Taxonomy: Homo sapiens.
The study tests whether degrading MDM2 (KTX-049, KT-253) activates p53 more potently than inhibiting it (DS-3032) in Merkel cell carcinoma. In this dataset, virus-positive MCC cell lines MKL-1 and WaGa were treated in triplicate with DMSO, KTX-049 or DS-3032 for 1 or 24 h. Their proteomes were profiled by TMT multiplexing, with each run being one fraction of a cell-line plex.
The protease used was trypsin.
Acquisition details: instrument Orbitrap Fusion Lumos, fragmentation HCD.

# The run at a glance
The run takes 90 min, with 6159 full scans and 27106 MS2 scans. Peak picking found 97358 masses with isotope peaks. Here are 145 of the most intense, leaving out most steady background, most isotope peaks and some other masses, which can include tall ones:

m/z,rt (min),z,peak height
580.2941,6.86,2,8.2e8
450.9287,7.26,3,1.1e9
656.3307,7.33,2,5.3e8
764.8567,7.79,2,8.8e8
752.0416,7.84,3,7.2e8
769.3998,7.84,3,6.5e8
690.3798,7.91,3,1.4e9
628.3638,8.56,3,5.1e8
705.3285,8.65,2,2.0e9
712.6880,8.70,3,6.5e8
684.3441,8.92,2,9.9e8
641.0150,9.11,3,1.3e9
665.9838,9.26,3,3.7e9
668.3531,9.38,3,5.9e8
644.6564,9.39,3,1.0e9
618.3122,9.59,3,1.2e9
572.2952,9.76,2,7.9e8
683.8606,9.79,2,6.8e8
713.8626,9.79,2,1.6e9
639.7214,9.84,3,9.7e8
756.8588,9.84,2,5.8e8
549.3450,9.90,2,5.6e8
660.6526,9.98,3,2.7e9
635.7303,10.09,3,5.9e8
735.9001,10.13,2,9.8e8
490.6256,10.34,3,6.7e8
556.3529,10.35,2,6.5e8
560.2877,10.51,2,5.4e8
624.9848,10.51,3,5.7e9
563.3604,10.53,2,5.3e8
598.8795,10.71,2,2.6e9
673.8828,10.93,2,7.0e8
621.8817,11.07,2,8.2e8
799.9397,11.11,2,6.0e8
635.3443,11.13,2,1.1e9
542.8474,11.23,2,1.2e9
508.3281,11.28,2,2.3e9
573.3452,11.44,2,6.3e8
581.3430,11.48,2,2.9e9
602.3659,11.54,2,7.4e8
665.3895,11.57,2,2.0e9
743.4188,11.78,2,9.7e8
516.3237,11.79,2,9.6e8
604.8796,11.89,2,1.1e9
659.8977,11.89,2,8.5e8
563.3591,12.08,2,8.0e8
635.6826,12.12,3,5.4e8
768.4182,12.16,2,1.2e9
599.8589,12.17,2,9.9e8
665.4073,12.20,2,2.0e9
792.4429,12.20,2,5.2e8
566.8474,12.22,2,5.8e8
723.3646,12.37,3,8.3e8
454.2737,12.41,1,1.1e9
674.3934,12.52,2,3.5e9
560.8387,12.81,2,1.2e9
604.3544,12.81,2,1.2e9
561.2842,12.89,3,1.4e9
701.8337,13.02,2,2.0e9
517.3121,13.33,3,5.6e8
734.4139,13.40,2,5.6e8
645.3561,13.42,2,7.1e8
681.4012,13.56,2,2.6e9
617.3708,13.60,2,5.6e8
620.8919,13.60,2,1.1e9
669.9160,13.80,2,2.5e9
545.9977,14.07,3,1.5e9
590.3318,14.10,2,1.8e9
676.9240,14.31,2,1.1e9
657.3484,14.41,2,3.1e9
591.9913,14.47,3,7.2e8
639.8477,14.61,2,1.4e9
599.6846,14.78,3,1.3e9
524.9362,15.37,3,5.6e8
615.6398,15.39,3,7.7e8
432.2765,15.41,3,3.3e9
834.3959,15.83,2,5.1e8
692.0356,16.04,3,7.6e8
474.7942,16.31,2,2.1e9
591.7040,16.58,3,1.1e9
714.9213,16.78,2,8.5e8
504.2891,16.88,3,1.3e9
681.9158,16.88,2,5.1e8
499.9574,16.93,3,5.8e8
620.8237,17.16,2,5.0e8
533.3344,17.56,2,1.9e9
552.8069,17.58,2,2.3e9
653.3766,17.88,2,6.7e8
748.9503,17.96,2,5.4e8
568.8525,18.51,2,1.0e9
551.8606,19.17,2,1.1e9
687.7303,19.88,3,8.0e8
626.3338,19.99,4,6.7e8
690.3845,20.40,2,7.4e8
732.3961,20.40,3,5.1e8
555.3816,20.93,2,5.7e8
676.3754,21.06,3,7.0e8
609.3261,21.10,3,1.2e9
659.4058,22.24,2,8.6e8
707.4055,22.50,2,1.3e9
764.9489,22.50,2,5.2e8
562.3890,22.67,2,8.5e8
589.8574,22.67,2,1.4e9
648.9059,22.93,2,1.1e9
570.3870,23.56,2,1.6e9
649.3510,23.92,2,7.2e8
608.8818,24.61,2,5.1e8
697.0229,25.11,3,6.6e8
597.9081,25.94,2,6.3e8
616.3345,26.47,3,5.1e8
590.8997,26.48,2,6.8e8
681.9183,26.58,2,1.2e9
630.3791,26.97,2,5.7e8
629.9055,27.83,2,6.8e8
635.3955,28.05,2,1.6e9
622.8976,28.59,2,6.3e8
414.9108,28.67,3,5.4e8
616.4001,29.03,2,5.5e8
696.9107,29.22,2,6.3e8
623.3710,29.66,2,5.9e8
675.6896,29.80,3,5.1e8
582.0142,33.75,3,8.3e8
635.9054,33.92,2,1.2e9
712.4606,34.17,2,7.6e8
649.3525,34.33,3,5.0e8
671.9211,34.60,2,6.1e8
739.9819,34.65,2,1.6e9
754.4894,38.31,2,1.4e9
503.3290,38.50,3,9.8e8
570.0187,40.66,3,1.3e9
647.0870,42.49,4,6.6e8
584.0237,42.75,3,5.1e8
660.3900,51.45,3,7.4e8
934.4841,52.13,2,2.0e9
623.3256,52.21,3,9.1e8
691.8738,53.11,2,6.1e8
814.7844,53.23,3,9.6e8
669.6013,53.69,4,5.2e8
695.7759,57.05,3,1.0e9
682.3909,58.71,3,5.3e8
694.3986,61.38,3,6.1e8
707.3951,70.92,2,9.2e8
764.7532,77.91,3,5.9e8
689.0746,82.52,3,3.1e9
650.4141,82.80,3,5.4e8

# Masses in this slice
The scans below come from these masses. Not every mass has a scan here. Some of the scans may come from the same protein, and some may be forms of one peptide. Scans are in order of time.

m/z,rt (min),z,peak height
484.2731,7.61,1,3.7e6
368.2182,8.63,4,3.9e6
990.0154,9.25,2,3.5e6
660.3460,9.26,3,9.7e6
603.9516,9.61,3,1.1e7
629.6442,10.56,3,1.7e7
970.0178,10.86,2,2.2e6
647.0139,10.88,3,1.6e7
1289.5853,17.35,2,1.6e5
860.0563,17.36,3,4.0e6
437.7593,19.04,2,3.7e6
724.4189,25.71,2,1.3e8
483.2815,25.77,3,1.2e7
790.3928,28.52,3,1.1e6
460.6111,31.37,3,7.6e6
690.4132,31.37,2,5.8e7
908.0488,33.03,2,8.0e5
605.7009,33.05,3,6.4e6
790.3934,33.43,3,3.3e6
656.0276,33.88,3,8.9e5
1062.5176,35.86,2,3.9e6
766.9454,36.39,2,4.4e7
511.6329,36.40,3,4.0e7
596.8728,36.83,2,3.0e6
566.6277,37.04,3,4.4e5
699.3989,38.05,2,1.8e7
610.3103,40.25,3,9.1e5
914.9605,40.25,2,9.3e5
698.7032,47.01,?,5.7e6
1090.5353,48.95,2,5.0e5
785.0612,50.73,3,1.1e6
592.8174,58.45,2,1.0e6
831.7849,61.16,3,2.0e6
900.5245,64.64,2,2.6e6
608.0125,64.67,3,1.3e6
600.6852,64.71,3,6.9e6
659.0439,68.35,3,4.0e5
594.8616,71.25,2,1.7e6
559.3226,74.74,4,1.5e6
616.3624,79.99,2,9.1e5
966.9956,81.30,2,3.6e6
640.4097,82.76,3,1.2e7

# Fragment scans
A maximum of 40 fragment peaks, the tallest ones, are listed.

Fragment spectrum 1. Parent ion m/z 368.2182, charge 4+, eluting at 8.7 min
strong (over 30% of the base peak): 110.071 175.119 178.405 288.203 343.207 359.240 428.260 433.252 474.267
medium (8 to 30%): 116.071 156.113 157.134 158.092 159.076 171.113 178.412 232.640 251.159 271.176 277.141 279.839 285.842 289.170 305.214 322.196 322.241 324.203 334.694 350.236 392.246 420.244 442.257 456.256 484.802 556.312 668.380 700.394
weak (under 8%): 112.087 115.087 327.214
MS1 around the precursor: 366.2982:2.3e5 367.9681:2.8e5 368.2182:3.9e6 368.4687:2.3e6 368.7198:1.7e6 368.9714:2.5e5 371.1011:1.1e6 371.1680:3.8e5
Candidates:
1. (+304.21)-SHRPTLDALR - secure
From: Spectrin beta chain, non-erythrocytic 2 (SPTBN2, O15020)
Assignments: imm. H = 110.07; imm. R-NH3 = 112.09; y(1)-NH3 = 158.09; y(1) = 175.12; y(2)-NH3 = 271.18; y(2) = 288.20; cleaved tag = 305.21; b(3)-NH3++ = 334.69; b(3)++ = 343.21; y(3) = 359.24; b(1) = 392.25; b(5)-H2O++ = 433.25; b(5)++ = 442.26; y(4)-H2O = 456.26; y(4) = 474.27; b(7)++ = 556.31; b(3)-NH3 = 668.38

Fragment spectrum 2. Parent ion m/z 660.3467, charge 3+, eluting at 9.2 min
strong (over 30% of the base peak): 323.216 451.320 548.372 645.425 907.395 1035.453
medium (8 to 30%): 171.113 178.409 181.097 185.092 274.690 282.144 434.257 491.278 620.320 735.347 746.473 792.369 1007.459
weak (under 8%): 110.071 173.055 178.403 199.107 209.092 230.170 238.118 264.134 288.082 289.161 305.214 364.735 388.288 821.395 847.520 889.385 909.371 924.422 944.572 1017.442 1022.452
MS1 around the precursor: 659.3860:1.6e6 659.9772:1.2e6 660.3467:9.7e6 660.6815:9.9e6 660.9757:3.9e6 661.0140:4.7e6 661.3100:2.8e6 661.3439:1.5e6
Candidates:
1. (+304.21)-EGEDGDQPTTPPK(+304.21) - secure
From: DNA ligase 1 (LIG1, P18858)
Assignments: PT-CO internal = 171.11; DG internal = 173.06; PT-H2O internal = 181.10; PT internal = 199.11; y(2)++ = 274.69; DGD internal = 288.08; cleaved tag = 305.21; y(3)++ = 323.22; y(4)-H2O++ = 364.74; b(1) = 434.26; y(1) = 451.32; b(2) = 491.28; y(2) = 548.37; b(3) = 620.32; y(3) = 645.43; b(4) = 735.35; y(4) = 746.47; b(5) = 792.37; y(5) = 847.52; b(6)-H2O = 889.39; b(6) = 907.40; y(6) = 944.57; a(7) = 1007.46; b(7)-H2O = 1017.44; b(7) = 1035.45

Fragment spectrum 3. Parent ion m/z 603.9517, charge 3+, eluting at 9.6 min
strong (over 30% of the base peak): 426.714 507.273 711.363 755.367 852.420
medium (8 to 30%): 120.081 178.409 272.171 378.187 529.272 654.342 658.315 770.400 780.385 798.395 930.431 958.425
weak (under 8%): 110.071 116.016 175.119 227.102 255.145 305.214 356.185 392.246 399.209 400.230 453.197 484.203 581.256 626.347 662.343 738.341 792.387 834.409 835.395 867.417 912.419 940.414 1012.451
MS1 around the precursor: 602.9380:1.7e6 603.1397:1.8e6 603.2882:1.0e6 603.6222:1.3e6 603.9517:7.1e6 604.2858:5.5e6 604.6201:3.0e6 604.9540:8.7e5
Candidates:
1. (+304.21)-SDFGSC(+57.02)PPEEQPR - secure
From: Esterase OVCA2 (OVCA2, Q8WZ82)
Assignments: imm. F = 120.08; y(1) = 175.12; PE internal = 227.10; y(2)-NH3 = 255.15; y(2) = 272.17; cleaved tag = 305.21; y(6)++ = 378.19; b(1) = 392.25; y(3) = 400.23; y(7)++ = 426.71; PPEE internal = 453.20; PEEQ internal = 484.20; b(2) = 507.27; y(4) = 529.27; PPEEQ internal = 581.26; a(3) = 626.35; b(3) = 654.34; y(5) = 658.32; b(4) = 711.36; y(6)-NH3 = 738.34; y(6) = 755.37; a(5) = 770.40; b(5)-H2O = 780.39; b(5) = 798.40; y(7)-H2O = 834.41; y(7)-NH3 = 835.40; y(7) = 852.42; a(6) = 930.43; b(6)-H2O = 940.41; b(6) = 958.43; y(8) = 1012.45

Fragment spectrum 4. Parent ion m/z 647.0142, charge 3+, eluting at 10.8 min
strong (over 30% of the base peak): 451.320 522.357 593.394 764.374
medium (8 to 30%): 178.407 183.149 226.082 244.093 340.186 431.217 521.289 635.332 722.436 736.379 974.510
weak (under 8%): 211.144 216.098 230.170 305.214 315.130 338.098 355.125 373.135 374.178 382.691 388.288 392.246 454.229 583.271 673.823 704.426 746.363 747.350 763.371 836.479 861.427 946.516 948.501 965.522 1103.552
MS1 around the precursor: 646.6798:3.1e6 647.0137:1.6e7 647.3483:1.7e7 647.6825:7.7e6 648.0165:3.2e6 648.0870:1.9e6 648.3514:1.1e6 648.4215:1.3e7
Candidates:
1. (+304.21)-SENEPIENEAAK(+304.21) - secure
From: Succinate--CoA ligase [GDP-forming] subunit beta, mitochondrial (SUCLG2, Q96I99)
Assignments: PI-CO internal = 183.15; PI internal = 211.14; EN-CO internal = 216.10; EN-H2O internal = 226.08; EN internal = 244.09; cleaved tag = 305.21; NEA internal = 315.13; EPI internal = 340.19; ENE-H2O internal = 355.13; ENE internal = 373.14; b(1) = 392.25; y(1) = 451.32; NEPI internal = 454.23; b(2) = 521.29; y(2) = 522.36; PIENE internal = 583.27; y(3) = 593.39; b(3) = 635.33; y(4)-H2O = 704.43; y(4) = 722.44; a(4) = 736.38; b(4)-H2O = 746.36; b(4)-NH3 = 747.35; b(4) = 764.37; y(5) = 836.48; b(5) = 861.43; a(6) = 946.52; y(6)-NH3 = 948.50; y(6) = 965.52; b(6) = 974.51; b(7) = 1103.55

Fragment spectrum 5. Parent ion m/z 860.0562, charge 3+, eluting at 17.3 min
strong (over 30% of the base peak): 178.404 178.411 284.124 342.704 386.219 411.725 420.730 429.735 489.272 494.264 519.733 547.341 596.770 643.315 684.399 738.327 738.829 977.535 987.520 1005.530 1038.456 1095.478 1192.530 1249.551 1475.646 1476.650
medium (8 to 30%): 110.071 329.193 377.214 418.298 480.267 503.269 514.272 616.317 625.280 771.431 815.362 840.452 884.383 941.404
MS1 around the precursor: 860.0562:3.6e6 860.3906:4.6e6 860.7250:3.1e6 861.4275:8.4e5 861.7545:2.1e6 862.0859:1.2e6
Candidates:
1. (+304.21)-LEHSSFPEGPGPGS(+79.97)GDEANGPR - secure
From: Spectrin beta chain, non-erythrocytic 2 (SPTBN2, O15020)
Assignments: imm. H = 110.07; PEG internal = 284.12; y(3) = 329.19; b(3)++ = 342.70; b(4)-H2O++ = 377.21; b(4)++ = 386.22; b(1) = 418.30; b(5)-H2O++ = 420.73; b(5)++ = 429.74; b(6)-H2O++ = 494.26; b(6)++ = 503.27; y(5) = 514.27; y(11)-H3PO4++ = 519.73; b(2) = 547.34; y(13)-H3PO4++ = 596.77; b(8)++ = 616.32; y(14)-H3PO4++ = 625.28; y(6) = 643.32; b(3) = 684.40; y(16)-H3PO4++ = 738.33; y(16)-H3PO4++ iso1 = 738.83; b(4) = 771.43; y(8) = 815.36; b(5)-H2O = 840.45; y(9)-H3PO4 = 884.38; y(10)-H3PO4 = 941.40; a(6) = 977.54; b(6)-H2O = 987.52; b(6) = 1005.53; y(11)-H3PO4 = 1038.46; y(12)-H3PO4 = 1095.48; y(13)-H3PO4 = 1192.53; y(14)-H3PO4 = 1249.55; y(16)-H3PO4 = 1475.65; y(16)-H3PO4 iso1 = 1476.65

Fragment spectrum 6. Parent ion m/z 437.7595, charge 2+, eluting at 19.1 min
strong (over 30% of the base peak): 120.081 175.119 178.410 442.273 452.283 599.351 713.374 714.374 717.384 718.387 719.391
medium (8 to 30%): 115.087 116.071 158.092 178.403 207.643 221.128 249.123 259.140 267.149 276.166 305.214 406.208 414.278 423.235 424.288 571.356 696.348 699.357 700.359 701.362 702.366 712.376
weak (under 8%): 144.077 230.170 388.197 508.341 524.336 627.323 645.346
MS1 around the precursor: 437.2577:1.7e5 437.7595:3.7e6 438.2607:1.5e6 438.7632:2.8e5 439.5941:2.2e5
Candidates: no peptide assigned

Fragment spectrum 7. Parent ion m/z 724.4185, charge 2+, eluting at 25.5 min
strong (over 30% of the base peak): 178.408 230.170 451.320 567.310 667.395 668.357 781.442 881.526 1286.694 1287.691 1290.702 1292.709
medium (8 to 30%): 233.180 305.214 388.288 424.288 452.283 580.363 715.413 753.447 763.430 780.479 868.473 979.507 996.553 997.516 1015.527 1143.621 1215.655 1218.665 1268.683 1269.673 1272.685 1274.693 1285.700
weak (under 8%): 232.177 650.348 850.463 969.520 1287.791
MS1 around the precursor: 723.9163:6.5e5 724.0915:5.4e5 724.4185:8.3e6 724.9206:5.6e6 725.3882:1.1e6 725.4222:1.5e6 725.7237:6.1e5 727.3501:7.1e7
Candidates:
1. (+304.21)-FDTISEK(+304.21) - secure
From: Antithrombin-III (SERPINC1, P41361, Bos taurus), a common contaminant
Assignments: cleaved tag = 305.21; a(1) = 424.29; y(1) = 451.32; b(1) = 452.28; b(2) = 567.31; y(2) = 580.36; b(3)-H2O = 650.35; y(3) = 667.40; b(3) = 668.36; precursor-H2O++ = 715.41; a(4) = 753.45; b(4)-H2O = 763.43; y(4) = 780.48; b(4) = 781.44; b(5)-H2O = 850.46; b(5) = 868.47; y(5) = 881.53; a(6) = 969.52; b(6)-H2O = 979.51; y(6) = 996.55; b(6) = 997.52

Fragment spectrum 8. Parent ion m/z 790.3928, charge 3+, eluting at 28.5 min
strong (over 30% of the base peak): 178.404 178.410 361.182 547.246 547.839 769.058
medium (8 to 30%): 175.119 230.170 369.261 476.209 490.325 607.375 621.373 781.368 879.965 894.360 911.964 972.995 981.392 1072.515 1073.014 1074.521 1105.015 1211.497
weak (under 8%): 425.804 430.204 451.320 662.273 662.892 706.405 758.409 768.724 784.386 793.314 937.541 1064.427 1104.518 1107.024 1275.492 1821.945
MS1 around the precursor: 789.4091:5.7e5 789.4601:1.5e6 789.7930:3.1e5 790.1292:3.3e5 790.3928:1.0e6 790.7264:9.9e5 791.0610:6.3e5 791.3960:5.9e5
Candidates:
1. (+304.21)-K(+304.21)LEDFM(+15.99)STMDAN(+0.98)GER - secure
From: Spectrin beta chain, non-erythrocytic 2 (SPTBN2, O15020)
Assignments: y(1) = 175.12; y(3) = 361.18; b(1)++ = 369.26; b(2)++ = 425.80; y(4) = 476.21; b(3)++ = 490.33; y(5) = 547.25; b(4)++ = 547.84; b(5)++ = 621.37; y(6) = 662.27; precursor-CH4SO+++ = 769.06; precursor-H2O+++ = 784.39; y(7) = 793.31; y(8) = 894.36; b(10)++ = 911.96; y(9) = 981.39; y(10)-CH4SO = 1064.43; y(11)-CH4SO = 1211.50; y(11) = 1275.49

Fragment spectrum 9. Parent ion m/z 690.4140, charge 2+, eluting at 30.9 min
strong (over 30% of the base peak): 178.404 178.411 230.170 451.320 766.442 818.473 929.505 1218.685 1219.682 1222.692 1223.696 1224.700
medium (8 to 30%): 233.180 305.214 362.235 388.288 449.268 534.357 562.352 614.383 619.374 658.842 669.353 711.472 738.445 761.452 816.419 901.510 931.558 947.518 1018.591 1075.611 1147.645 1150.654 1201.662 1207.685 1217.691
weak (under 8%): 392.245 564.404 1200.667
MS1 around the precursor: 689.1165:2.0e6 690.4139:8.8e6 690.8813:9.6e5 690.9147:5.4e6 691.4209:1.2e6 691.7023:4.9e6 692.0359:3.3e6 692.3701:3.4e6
Candidates:
1. (+304.21)-GSLGFYK(+304.21) - secure
From: Spectrin beta chain, non-erythrocytic 2 (SPTBN2, O15020)
Assignments: cleaved tag = 305.21; b(1) = 362.24; b(2) = 449.27; y(1) = 451.32; a(3) = 534.36; b(3) = 562.35; y(2) = 614.38; b(4) = 619.37; a(5) = 738.45; y(3) = 761.45; b(5) = 766.44; y(4) = 818.47; a(6) = 901.51; b(6) = 929.51; y(5) = 931.56; y(6) = 1018.59

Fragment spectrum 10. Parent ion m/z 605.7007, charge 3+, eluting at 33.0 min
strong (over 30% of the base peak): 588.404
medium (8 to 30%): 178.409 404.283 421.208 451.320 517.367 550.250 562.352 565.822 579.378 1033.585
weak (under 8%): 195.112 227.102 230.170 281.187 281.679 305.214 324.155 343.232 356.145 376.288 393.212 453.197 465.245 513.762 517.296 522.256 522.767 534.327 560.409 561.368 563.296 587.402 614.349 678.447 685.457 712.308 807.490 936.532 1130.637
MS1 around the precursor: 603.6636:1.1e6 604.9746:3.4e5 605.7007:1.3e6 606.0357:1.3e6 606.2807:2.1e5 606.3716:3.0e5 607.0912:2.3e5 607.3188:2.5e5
Candidates:
1. (+304.21)-VLAPPPEEVQK(+304.21) - secure
From: Nuclear receptor-binding protein 2 (NRBP2, Q9NSY0)
Assignments: PP internal = 195.11; PE internal = 227.10; y(2)-NH3++ = 281.68; cleaved tag = 305.21; PPE internal = 324.16; PEE internal = 356.15; a(1) = 376.29; b(1) = 404.28; PPPE internal = 421.21; y(1) = 451.32; PPEE internal = 453.20; y(6)++ = 517.30; b(2) = 517.37; PPPEE internal = 550.25; a(3) = 560.41; y(2)-H2O = 561.37; y(2)-NH3 = 562.35; y(7)++ = 565.82; y(2) = 579.38; b(3) = 588.40; y(8)++ = 614.35; y(3) = 678.45; b(4) = 685.46; y(4) = 807.49; y(5) = 936.53; y(6) = 1033.59; y(7) = 1130.64

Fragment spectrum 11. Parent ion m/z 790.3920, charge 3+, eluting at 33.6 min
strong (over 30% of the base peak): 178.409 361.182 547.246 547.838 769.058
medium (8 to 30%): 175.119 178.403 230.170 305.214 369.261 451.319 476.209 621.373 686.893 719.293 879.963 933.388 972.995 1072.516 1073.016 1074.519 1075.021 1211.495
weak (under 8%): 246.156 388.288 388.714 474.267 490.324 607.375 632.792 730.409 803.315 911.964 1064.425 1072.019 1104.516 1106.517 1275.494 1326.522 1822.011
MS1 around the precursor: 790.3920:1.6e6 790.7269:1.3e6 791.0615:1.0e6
Same precursor as scan 8, but 5 min later. A modification may sit on another residue here, which would move the fragments between the two sites. The peaks in common include scan 8's b(4)++, b(5)++, b(10)++, y(1), y(3), y(4), y(5) and y(11).
Candidates:
1. (+304.21)-K(+304.21)LEDFMSTM(+15.99)DAN(+0.98)GER - secure
From: Spectrin beta chain, non-erythrocytic 2 (SPTBN2, O15020)
Assignments: y(1) = 175.12; cleaved tag = 305.21; y(3) = 361.18; b(1)++ = 369.26; y(4) = 476.21; b(3)++ = 490.32; y(5) = 547.25; b(4)++ = 547.84; b(5)++ = 621.37; b(6)++ = 686.89; b(7)++ = 730.41; precursor-CH4SO+++ = 769.06; b(10)++ = 911.96; y(9)-CH4SO = 933.39; y(10)-CH4SO = 1064.43; y(11)-CH4SO = 1211.50; y(11) = 1275.49; y(12)-CH4SO = 1326.52

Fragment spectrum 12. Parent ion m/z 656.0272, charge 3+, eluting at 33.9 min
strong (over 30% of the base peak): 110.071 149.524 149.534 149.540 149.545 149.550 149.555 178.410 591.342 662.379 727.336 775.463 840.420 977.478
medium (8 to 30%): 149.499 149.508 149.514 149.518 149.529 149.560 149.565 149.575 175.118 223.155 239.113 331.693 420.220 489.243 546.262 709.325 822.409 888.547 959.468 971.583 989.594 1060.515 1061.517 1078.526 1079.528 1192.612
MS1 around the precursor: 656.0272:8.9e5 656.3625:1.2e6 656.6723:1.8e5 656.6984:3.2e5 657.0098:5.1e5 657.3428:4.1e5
Candidates: no confident match

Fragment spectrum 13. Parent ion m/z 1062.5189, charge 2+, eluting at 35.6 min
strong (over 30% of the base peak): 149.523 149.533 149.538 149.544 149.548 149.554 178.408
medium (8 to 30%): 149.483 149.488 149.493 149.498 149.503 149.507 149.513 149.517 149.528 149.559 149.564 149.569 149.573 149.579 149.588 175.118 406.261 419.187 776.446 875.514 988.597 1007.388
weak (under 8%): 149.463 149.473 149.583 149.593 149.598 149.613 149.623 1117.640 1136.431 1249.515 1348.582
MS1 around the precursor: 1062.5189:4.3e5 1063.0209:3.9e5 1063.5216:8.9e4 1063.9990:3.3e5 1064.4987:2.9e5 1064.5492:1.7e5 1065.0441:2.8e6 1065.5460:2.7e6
Candidates:
1. (+304.21)-TIQEVLEEQSEDEDR - probable
From: DNA ligase 1 (LIG1, P18858)
Assignments: y(1) = 175.12; b(1) = 406.26; y(3) = 419.19; b(4) = 776.45; b(5) = 875.51; b(6) = 988.60; y(8) = 1007.39; b(7) = 1117.64; y(9) = 1136.43; y(10) = 1249.52; y(11) = 1348.58

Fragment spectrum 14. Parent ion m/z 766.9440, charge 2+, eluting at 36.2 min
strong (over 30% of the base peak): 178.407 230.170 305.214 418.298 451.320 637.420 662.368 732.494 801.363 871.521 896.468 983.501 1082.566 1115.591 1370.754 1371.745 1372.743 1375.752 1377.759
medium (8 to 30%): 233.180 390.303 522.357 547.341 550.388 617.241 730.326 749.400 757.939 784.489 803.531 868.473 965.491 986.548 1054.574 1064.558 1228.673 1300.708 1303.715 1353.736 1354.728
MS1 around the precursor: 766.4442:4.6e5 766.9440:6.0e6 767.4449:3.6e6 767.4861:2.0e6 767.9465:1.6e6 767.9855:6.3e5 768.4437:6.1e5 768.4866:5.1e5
Candidates:
1. (+304.21)-IEDSFSVK(+304.21) - secure
From: Antithrombin-III (SERPINC1, P41361, Bos taurus), a common contaminant
Assignments: cleaved tag = 305.21; a(1) = 390.30; b(1) = 418.30; y(1) = 451.32; b(2) = 547.34; y(2) = 550.39; y(3) = 637.42; b(3) = 662.37; b(4) = 749.40; precursor-H2O++ = 757.94; y(4) = 784.49; a(5) = 868.47; y(5) = 871.52; b(5) = 896.47; b(6)-H2O = 965.49; b(6) = 983.50; y(6) = 986.55; a(7) = 1054.57; b(7)-H2O = 1064.56; b(7) = 1082.57; y(7) = 1115.59

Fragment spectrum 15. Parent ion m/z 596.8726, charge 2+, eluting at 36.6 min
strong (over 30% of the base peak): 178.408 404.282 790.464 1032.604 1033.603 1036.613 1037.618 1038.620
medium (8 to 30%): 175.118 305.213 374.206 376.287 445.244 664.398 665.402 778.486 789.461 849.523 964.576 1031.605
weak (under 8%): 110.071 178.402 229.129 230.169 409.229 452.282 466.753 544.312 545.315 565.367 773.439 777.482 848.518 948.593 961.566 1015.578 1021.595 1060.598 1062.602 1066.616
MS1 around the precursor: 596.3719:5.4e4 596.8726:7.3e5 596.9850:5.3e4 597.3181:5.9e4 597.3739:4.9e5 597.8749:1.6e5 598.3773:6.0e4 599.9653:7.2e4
Candidates:
1. (+304.21)-VPYLAVAR - secure
From: DNA ligase 1 (LIG1, P18858)
Assignments: y(1) = 175.12; y(2)-NH3 = 229.13; cleaved tag = 305.21; a(1) = 376.29; b(1) = 404.28; b(3) = 664.40; b(4) = 777.48; y(7) = 789.46; b(5) = 848.52

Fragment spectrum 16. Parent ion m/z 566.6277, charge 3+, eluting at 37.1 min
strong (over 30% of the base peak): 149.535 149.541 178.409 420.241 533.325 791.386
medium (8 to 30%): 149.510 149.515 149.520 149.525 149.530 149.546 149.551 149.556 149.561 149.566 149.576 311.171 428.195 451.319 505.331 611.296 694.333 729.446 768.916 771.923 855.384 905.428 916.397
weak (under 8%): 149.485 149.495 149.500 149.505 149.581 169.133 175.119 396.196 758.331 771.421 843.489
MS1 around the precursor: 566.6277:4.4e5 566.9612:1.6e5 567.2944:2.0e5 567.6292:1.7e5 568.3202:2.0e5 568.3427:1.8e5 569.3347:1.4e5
Candidates:
1. (+304.21)-DIPVNPM(+15.99)C(+57.02)IYR - secure
From: Antithrombin-III (SERPINC1, P41361, Bos taurus), a common contaminant
Assignments: y(1) = 175.12; PVN internal = 311.17; y(6)-CH4SO++ = 396.20; b(1) = 420.24; y(6)++ = 428.20; a(2) = 505.33; b(2) = 533.33; y(4) = 611.30; y(5)-CH4SO = 694.33; b(4) = 729.45; y(5) = 758.33; y(6)-CH4SO = 791.39; b(5) = 843.49; y(6) = 855.38; y(7)-CH4SO = 905.43

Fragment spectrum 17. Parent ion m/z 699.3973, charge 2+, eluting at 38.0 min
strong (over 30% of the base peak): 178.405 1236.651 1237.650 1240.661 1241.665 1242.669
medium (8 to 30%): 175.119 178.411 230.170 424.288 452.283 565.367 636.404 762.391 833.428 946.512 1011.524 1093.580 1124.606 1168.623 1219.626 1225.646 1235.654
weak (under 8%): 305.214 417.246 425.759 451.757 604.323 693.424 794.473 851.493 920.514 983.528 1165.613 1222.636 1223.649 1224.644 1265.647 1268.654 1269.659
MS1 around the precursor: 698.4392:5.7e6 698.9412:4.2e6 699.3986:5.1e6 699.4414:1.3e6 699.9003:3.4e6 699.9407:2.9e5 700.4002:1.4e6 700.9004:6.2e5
Candidates:
1. (+304.21)-FIAGTGC(+57.02)LVR - secure
From: Glycerol-3-phosphate phosphatase (PGP, A6NDG6)
Assignments: y(1) = 175.12; cleaved tag = 305.21; a(1) = 424.29; b(1) = 452.28; b(2) = 565.37; y(5) = 604.32; b(3) = 636.40; b(4) = 693.42; y(7) = 762.39; b(5) = 794.47; y(8) = 833.43; b(6) = 851.49; y(9) = 946.51; a(7) = 983.53; b(7) = 1011.52; b(8) = 1124.61

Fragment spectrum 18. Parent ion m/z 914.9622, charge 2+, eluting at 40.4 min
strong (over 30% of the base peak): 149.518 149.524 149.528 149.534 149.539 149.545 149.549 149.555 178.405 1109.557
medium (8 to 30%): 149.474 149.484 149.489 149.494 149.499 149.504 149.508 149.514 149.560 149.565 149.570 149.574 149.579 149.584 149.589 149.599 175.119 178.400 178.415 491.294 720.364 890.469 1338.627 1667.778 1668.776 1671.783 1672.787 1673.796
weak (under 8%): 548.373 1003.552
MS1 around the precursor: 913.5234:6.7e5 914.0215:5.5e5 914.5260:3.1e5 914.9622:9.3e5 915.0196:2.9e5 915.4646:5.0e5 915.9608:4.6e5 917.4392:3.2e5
Candidates:
1. (+304.21)-WGGDGLLYSASQDR - probable
From: Notchless protein homolog 1 (NLE1, Q9NVX2)
Assignments: y(1) = 175.12; b(1) = 491.29; b(4) = 720.36; b(6) = 890.47; b(7) = 1003.55; y(10) = 1109.56; y(13) = 1338.63

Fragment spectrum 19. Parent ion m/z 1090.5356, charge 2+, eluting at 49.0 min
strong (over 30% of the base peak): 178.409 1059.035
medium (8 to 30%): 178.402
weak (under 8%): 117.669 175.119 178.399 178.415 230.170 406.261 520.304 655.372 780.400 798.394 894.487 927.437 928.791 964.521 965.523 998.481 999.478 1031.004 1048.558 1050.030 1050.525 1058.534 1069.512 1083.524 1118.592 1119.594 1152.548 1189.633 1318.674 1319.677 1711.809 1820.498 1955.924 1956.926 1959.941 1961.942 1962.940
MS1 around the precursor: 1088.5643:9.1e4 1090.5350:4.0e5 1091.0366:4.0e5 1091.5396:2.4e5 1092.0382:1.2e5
Candidates:
1. (+304.21)-TNYDEAAM(+15.99)AIASLNGYR - probable
From: ELAV-like protein 3 (ELAVL3, Q14576) (or a close relative)
Assignments: y(1) = 175.12; b(1) = 406.26; b(2) = 520.30; a(3) = 655.37; y(7) = 780.40; b(4) = 798.39; b(5) = 927.44; y(9) = 964.52; b(6) = 998.48; b(6) iso1 = 999.48; precursor-CH4SO++ = 1058.53; b(7) = 1069.51; y(11)-CH4SO = 1118.59; y(11)-CH4SO iso1 = 1119.59; b(8)-CH4SO = 1152.55; y(12)-CH4SO = 1189.63; y(13)-CH4SO = 1318.67

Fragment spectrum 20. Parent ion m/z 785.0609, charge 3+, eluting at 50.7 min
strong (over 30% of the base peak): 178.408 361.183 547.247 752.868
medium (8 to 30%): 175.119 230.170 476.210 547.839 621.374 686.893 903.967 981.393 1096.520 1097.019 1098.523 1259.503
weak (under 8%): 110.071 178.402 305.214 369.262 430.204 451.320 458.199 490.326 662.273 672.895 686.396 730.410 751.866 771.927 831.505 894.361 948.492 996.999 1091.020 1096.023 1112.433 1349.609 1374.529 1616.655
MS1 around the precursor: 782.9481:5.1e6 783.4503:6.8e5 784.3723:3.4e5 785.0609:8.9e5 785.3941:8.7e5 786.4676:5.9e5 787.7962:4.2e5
Compared with scan 11, the neutral mass is about 15.99 Da lighter. Shared peaks include scan 11's b(4)++, b(5)++, b(6)++, b(7)++, y(1), y(3), y(4) and y(5). Shifted by that mass, divided by the ion's charge: that scan's b(10)++ to 903.97, y(11) to 1259.50.
Candidates:
1. (+304.21)-K(+304.21)LEDFMSTMDAN(+0.98)GER - secure
From: Spectrin beta chain, non-erythrocytic 2 (SPTBN2, O15020)
Assignments: y(1) = 175.12; cleaved tag = 305.21; y(3) = 361.18; b(1)++ = 369.26; y(4)-H2O = 458.20; y(4) = 476.21; b(3)++ = 490.33; y(5) = 547.25; b(4)++ = 547.84; b(5)++ = 621.37; y(6) = 662.27; b(6)++ = 686.89; b(7)++ = 730.41; b(8)-H2O++ = 771.93; y(8) = 894.36; b(10)++ = 903.97; y(9) = 981.39; b(12)++ = 997.00; y(10) = 1112.43; y(11) = 1259.50; y(12) = 1374.53; y(14) = 1616.66

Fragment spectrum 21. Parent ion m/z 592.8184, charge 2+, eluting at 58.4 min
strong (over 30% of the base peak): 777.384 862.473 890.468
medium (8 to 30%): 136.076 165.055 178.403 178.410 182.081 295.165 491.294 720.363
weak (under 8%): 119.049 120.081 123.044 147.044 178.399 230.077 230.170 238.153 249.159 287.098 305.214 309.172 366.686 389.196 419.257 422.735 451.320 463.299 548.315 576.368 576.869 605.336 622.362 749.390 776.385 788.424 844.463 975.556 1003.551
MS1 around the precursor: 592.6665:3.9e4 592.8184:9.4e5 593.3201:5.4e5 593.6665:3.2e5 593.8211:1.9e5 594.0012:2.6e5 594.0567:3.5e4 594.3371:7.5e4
Against scan 18, the neutral mass is about 644.29 Da lighter. Recurring here: scan 18's b(1), b(4), b(6) and b(7).
Candidates:
1. (+304.21)-WGGDGLLY - secure
From: Notchless protein homolog 1 (NLE1, Q9NVX2)
Assignments: imm. Y = 136.08; y(1) = 182.08; GGD internal = 230.08; GGDG internal = 287.10; y(2) = 295.17; cleaved tag = 305.21; a(1) = 463.30; b(1) = 491.29; b(2) = 548.32; b(3) = 605.34; b(4) = 720.36; a(5) = 749.39; b(5) = 777.38; a(6) = 862.47; b(6) = 890.47; a(7) = 975.56; b(7) = 1003.55

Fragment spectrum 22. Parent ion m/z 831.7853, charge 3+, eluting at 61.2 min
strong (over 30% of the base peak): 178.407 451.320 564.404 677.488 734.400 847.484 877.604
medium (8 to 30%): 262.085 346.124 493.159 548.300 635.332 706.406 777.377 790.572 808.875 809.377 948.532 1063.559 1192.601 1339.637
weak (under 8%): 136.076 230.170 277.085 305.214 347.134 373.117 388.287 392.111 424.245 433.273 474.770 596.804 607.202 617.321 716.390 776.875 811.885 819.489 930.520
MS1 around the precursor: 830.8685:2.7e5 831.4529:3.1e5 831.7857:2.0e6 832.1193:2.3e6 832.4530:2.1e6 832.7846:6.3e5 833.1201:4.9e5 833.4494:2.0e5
Candidates:
1. (+304.21)-QDSVITDEM(+15.99)NYSLILK(+304.21) - secure
From: Glutamate--cysteine ligase catalytic subunit (GCLC, P48506)
Assignments: imm. Y = 136.08; M(+15.99)N internal = 262.09; EM(+15.99) internal = 277.09; cleaved tag = 305.21; TDE internal = 346.12; DEM(+15.99) internal = 392.11; b(1) = 433.27; y(1) = 451.32; TDEM(+15.99) internal = 493.16; b(2) = 548.30; y(2) = 564.40; b(3)-H2O = 617.32; b(3) = 635.33; y(3) = 677.49; a(4) = 706.41; b(4)-H2O = 716.39; b(4) = 734.40; y(4) = 790.57; a(5) = 819.49; b(5) = 847.48; y(5) = 877.60; b(6)-H2O = 930.52; b(6) = 948.53; b(7) = 1063.56; b(8) = 1192.60; b(9) = 1339.64

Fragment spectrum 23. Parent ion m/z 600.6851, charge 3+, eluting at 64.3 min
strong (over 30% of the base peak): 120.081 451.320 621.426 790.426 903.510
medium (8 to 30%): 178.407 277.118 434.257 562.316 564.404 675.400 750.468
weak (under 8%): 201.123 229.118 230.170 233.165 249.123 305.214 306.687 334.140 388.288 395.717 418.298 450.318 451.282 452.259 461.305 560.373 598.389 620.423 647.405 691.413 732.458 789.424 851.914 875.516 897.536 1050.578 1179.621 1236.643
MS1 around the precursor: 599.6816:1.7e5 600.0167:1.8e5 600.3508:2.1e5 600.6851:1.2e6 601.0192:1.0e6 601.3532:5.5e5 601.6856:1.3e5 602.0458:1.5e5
Candidates:
1. (+304.21)-EQIDIFEGIK(+304.21) - secure
From: Succinate--CoA ligase [GDP-forming] subunit beta, mitochondrial (SUCLG2, Q96I99)
Assignments: imm. F = 120.08; ID-CO internal = 201.12; ID internal = 229.12; FE-CO internal = 249.12; FE internal = 277.12; cleaved tag = 305.21; FEG internal = 334.14; b(1) = 434.26; y(1) = 451.32; b(2) = 562.32; y(2) = 564.40; y(3) = 621.43; a(3) = 647.41; b(3) = 675.40; y(4)-H2O = 732.46; y(4) = 750.47; b(4) = 790.43; a(5) = 875.52; y(5) = 897.54; b(5) = 903.51; b(6) = 1050.58; b(7) = 1179.62; b(8) = 1236.64

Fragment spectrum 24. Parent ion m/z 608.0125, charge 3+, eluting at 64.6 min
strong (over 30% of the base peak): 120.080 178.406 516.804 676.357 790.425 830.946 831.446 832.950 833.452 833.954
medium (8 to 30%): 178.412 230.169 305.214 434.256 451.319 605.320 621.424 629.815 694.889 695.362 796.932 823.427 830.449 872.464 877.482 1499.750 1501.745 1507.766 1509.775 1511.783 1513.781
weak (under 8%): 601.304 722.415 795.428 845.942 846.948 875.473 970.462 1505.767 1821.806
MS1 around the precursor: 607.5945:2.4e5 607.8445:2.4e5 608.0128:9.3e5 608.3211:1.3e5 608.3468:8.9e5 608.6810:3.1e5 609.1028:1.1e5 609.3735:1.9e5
Candidates:
1. (+304.21)-EQIDIFEGIK(+304.21) + a sodium ion in place of a proton (+21.982 Da) (site open) - outside chance
From: Succinate--CoA ligase [GDP-forming] subunit beta, mitochondrial (SUCLG2, Q96I99), if the peptide is right
Assignments: imm. F = 120.08; cleaved tag = 305.21; b(1) = 434.26; y(1) = 451.32; y(6)++ = 516.80; y(3) = 621.42; y(9)++ = 694.89; b(4) = 790.43

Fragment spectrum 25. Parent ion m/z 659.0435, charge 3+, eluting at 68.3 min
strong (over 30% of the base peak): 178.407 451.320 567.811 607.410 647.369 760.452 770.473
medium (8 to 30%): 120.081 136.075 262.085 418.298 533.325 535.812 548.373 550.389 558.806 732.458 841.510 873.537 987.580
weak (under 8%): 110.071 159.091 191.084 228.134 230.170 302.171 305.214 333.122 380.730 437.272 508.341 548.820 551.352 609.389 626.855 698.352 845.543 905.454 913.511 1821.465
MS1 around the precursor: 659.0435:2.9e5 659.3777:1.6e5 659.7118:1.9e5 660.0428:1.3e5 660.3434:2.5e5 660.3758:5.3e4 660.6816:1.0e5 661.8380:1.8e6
Candidates:
1. (+304.21)-LDNLLNM(+15.99)AYGVK(+304.21) - secure
From: ELAV-like protein 3 (ELAVL3, Q14576) (or a close relative)
Assignments: imm. Y = 136.08; NL internal = 228.13; NM(+15.99) internal = 262.09; cleaved tag = 305.21; NM(+15.99)A internal = 333.12; b(1) = 418.30; y(1) = 451.32; b(2) = 533.33; y(2) = 550.39; y(3) = 607.41; b(3) = 647.37; a(4) = 732.46; b(4) = 760.45; y(4) = 770.47; y(5) = 841.51; a(5) = 845.54; b(5) = 873.54; b(6) = 987.58

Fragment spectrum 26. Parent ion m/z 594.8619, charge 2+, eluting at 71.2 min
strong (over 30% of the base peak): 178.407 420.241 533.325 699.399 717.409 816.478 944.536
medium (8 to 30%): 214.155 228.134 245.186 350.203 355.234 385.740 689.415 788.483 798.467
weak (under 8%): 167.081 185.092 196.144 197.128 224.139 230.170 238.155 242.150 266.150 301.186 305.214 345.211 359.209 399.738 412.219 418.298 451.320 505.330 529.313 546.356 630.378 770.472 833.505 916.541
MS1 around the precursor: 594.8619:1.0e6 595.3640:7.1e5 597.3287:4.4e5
Candidates:
1. (+304.21)-DLPSVQLL - probable
From: Spectrin beta chain, non-erythrocytic 2 (SPTBN2, O15020) (or a close relative)
Assignments: PS-H2O internal = 167.08; PS internal = 185.09; QL-CO internal = 214.16; VQ internal = 228.13; QL internal = 242.15; y(2) = 245.19; cleaved tag = 305.21; y(3)-H2O = 355.23; PSVQ internal = 412.22; b(1) = 420.24; a(2) = 505.33; b(2) = 533.33; b(3) = 630.38; a(4) = 689.42; b(4)-H2O = 699.40; b(4) = 717.41; a(5) = 788.48; b(5)-H2O = 798.47; b(5) = 816.48; a(6) = 916.54; b(6) = 944.54

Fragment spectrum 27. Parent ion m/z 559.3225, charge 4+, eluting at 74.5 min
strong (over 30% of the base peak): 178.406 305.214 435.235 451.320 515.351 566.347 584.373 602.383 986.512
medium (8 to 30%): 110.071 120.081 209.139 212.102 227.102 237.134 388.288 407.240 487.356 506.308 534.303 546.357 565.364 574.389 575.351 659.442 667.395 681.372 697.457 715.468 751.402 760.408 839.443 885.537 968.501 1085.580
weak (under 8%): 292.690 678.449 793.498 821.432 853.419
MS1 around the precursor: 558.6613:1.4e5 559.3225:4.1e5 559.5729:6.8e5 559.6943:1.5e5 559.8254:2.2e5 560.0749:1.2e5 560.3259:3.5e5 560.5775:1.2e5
Candidates:
1. (+304.21)-PLSLPSLHVFGDTDK(+304.21) - secure
From: Esterase OVCA2 (OVCA2, Q8WZ82)
Assignments: imm. H = 110.07; imm. F = 120.08; HV-CO internal = 209.14; HV internal = 237.13; cleaved tag = 305.21; PSLH internal = 435.24; y(1) = 451.32; a(2) = 487.36; b(2) = 515.35; PSLHV internal = 534.30; y(2) = 566.35; a(3) = 574.39; b(8)++ = 575.35; b(3)-H2O = 584.37; b(3) = 602.38; y(3) = 667.40; PSLHVF internal = 681.37; b(4)-H2O = 697.46; b(4) = 715.47; y(11)-H2O++ = 751.40; y(11)++ = 760.41; y(5)-H2O = 821.43; y(5) = 839.44; y(6)-H2O = 968.50; y(6) = 986.51; y(7) = 1085.58

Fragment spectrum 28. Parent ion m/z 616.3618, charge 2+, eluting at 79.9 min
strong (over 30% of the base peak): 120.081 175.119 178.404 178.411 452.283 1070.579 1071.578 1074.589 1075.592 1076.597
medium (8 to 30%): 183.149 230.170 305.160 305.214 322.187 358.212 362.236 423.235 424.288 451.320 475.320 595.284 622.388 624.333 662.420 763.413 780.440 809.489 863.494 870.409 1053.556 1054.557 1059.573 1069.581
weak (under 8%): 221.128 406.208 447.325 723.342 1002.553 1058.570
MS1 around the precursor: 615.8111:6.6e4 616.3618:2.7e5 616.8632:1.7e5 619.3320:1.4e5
Candidates:
1. (+304.21)-FPLFTFR - secure
From: DNA polymerase zeta catalytic subunit (REV3L, O60673)
Assignments: imm. F = 120.08; y(1) = 175.12; y(2)-NH3 = 305.16; cleaved tag = 305.21; y(2) = 322.19; PLF internal = 358.21; y(3)-NH3 = 406.21; y(3) = 423.24; a(1) = 424.29; b(1) = 452.28; b(3) = 662.42; y(6)-NH3 = 763.41; y(6) = 780.44; b(4) = 809.49

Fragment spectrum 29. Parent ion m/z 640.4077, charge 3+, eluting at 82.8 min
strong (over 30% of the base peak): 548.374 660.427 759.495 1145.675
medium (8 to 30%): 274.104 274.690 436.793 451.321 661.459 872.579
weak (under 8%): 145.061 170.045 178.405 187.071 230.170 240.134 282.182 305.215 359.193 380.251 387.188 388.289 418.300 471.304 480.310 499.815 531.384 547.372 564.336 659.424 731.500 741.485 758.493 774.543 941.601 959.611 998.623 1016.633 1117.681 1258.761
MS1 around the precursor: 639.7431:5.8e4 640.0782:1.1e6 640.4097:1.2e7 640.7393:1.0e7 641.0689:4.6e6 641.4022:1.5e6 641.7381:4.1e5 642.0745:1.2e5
Candidates:
1. (+304.21)-LLEVLSGEILPK(+304.21) - secure
From: Spectrin beta chain, non-erythrocytic 2 (SPTBN2, O15020)
Assignments: SG internal = 145.06; GE internal = 187.07; SGE internal = 274.10; y(2)++ = 274.69; cleaved tag = 305.22; LSGE internal = 387.19; b(1) = 418.30; y(1) = 451.32; b(2) = 531.38; y(2) = 548.37; b(3) = 660.43; y(3) = 661.46; a(4) = 731.50; b(4)-H2O = 741.49; b(4) = 759.50; y(4) = 774.54; b(5) = 872.58; b(6)-H2O = 941.60; b(6) = 959.61; b(7)-H2O = 998.62; b(7) = 1016.63; a(8) = 1117.68; b(8) = 1145.68; b(9) = 1258.76

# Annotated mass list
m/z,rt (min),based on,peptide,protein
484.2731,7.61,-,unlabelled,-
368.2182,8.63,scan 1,(+304.21)-SHRPTLDALR,SPTBN2
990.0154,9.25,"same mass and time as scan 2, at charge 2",(+304.21)-EGEDGDQPTTPPK(+304.21),LIG1
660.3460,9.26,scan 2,(+304.21)-EGEDGDQPTTPPK(+304.21),LIG1
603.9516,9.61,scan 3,(+304.21)-SDFGSC(+57.02)PPEEQPR,OVCA2
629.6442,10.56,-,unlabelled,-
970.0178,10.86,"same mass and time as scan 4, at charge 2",(+304.21)-SENEPIENEAAK(+304.21),SUCLG2
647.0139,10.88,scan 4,(+304.21)-SENEPIENEAAK(+304.21),SUCLG2
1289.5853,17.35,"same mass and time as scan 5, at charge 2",(+304.21)-LEHSSFPEGPGPGS(+79.97)GDEANGPR,SPTBN2
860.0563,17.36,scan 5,(+304.21)-LEHSSFPEGPGPGS(+79.97)GDEANGPR,SPTBN2
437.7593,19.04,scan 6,unlabelled,-
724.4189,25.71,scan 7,(+304.21)-FDTISEK(+304.21),"SERPINC1 of Bos taurus, a contaminant"
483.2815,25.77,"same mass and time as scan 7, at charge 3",(+304.21)-FDTISEK(+304.21),"SERPINC1 of Bos taurus, a contaminant"
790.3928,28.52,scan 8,(+304.21)-K(+304.21)LEDFM(+15.99)STMDAN(+0.98)GER,SPTBN2
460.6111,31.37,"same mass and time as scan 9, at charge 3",(+304.21)-GSLGFYK(+304.21),SPTBN2
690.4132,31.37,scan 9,(+304.21)-GSLGFYK(+304.21),SPTBN2
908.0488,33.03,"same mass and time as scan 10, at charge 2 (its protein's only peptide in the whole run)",(+304.21)-VLAPPPEEVQK(+304.21),NRBP2 (rests on one peptide)
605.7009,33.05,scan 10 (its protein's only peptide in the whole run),(+304.21)-VLAPPPEEVQK(+304.21),NRBP2 (rests on one peptide)
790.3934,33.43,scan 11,(+304.21)-K(+304.21)LEDFMSTM(+15.99)DAN(+0.98)GER,SPTBN2
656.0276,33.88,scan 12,unlabelled,-
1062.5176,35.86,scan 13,(+304.21)-TIQEVLEEQSEDEDR,LIG1
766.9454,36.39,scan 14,(+304.21)-IEDSFSVK(+304.21),"SERPINC1 of Bos taurus, a contaminant"
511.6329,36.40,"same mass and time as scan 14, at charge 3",(+304.21)-IEDSFSVK(+304.21),"SERPINC1 of Bos taurus, a contaminant"
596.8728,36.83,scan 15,(+304.21)-VPYLAVAR,LIG1
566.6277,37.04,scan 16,(+304.21)-DIPVNPM(+15.99)C(+57.02)IYR,"SERPINC1 of Bos taurus, a contaminant"
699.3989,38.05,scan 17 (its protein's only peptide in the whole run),(+304.21)-FIAGTGC(+57.02)LVR,PGP (rests on one peptide)
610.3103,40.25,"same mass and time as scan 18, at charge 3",(+304.21)-WGGDGLLYSASQDR,NLE1
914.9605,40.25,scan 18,(+304.21)-WGGDGLLYSASQDR,NLE1
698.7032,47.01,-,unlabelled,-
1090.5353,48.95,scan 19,(+304.21)-TNYDEAAM(+15.99)AIASLNGYR,ELAVL3 (or a close relative)
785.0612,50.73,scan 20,(+304.21)-K(+304.21)LEDFMSTMDAN(+0.98)GER,SPTBN2
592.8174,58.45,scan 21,(+304.21)-WGGDGLLY,NLE1
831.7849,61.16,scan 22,(+304.21)-QDSVITDEM(+15.99)NYSLILK(+304.21),GCLC
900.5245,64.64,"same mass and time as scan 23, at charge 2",(+304.21)-EQIDIFEGIK(+304.21),SUCLG2
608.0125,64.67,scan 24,"(+304.21)-EQIDIFEGIK(+304.21) plus a sodium ion in place of a proton (+21.982 Da), site not determined (only a guess)","SUCLG2, if the peptide is right"
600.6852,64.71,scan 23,(+304.21)-EQIDIFEGIK(+304.21),SUCLG2
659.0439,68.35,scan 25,(+304.21)-LDNLLNM(+15.99)AYGVK(+304.21),ELAVL3 (or a close relative)
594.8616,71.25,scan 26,(+304.21)-DLPSVQLL,SPTBN2 (or a close relative)
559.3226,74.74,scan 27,(+304.21)-PLSLPSLHVFGDTDK(+304.21),OVCA2
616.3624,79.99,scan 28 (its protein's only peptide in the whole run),(+304.21)-FPLFTFR,REV3L (rests on one peptide)
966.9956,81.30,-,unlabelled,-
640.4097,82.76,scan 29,(+304.21)-LLEVLSGEILPK(+304.21),SPTBN2

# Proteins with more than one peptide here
- Scans 1, 5, 8, 9, 11, 20, 26 and 29: 6 peptides of Spectrin beta chain, non-erythrocytic 2 (SPTBN2, O15020). These scans cover residues 94-105, 798-807, 1213-1227, 1519-1526, 2158-2179 and 2253-2259 of its 2390 residues. 1 of the peptides could also come from a close relative.
- Scans 2, 13 and 15: 3 peptides of DNA ligase 1 (LIG1, P18858). These scans cover residues 132-146, 174-186 and 287-294 of its 919 residues.
- Scans 3 and 27: 2 peptides of Esterase OVCA2 (OVCA2, Q8WZ82). These scans cover residues 59-71 and 166-180 of its 227 residues.
- Scans 4 and 23: 2 peptides of Succinate--CoA ligase [GDP-forming] subunit beta, mitochondrial (SUCLG2, Q96I99). These scans cover residues 191-200 and 280-291 of its 432 residues. Scan 24 may belong here too.
- Scans 7, 14 and 16: 3 peptides of Antithrombin-III (SERPINC1, P41361, Bos taurus), a common contaminant. These scans cover residues 47-57, 141-147 and 358-365 of its 465 residues.
- Scans 18 and 21: 2 peptides of Notchless protein homolog 1 (NLE1, Q9NVX2). These scans cover residues 254-267 of its 485 residues.
- Scans 19 and 25: 2 peptides of ELAV-like protein 3 (ELAVL3, Q14576). These scans cover residues 239-250 and 333-349 of its 367 residues. Each could also come from a close relative.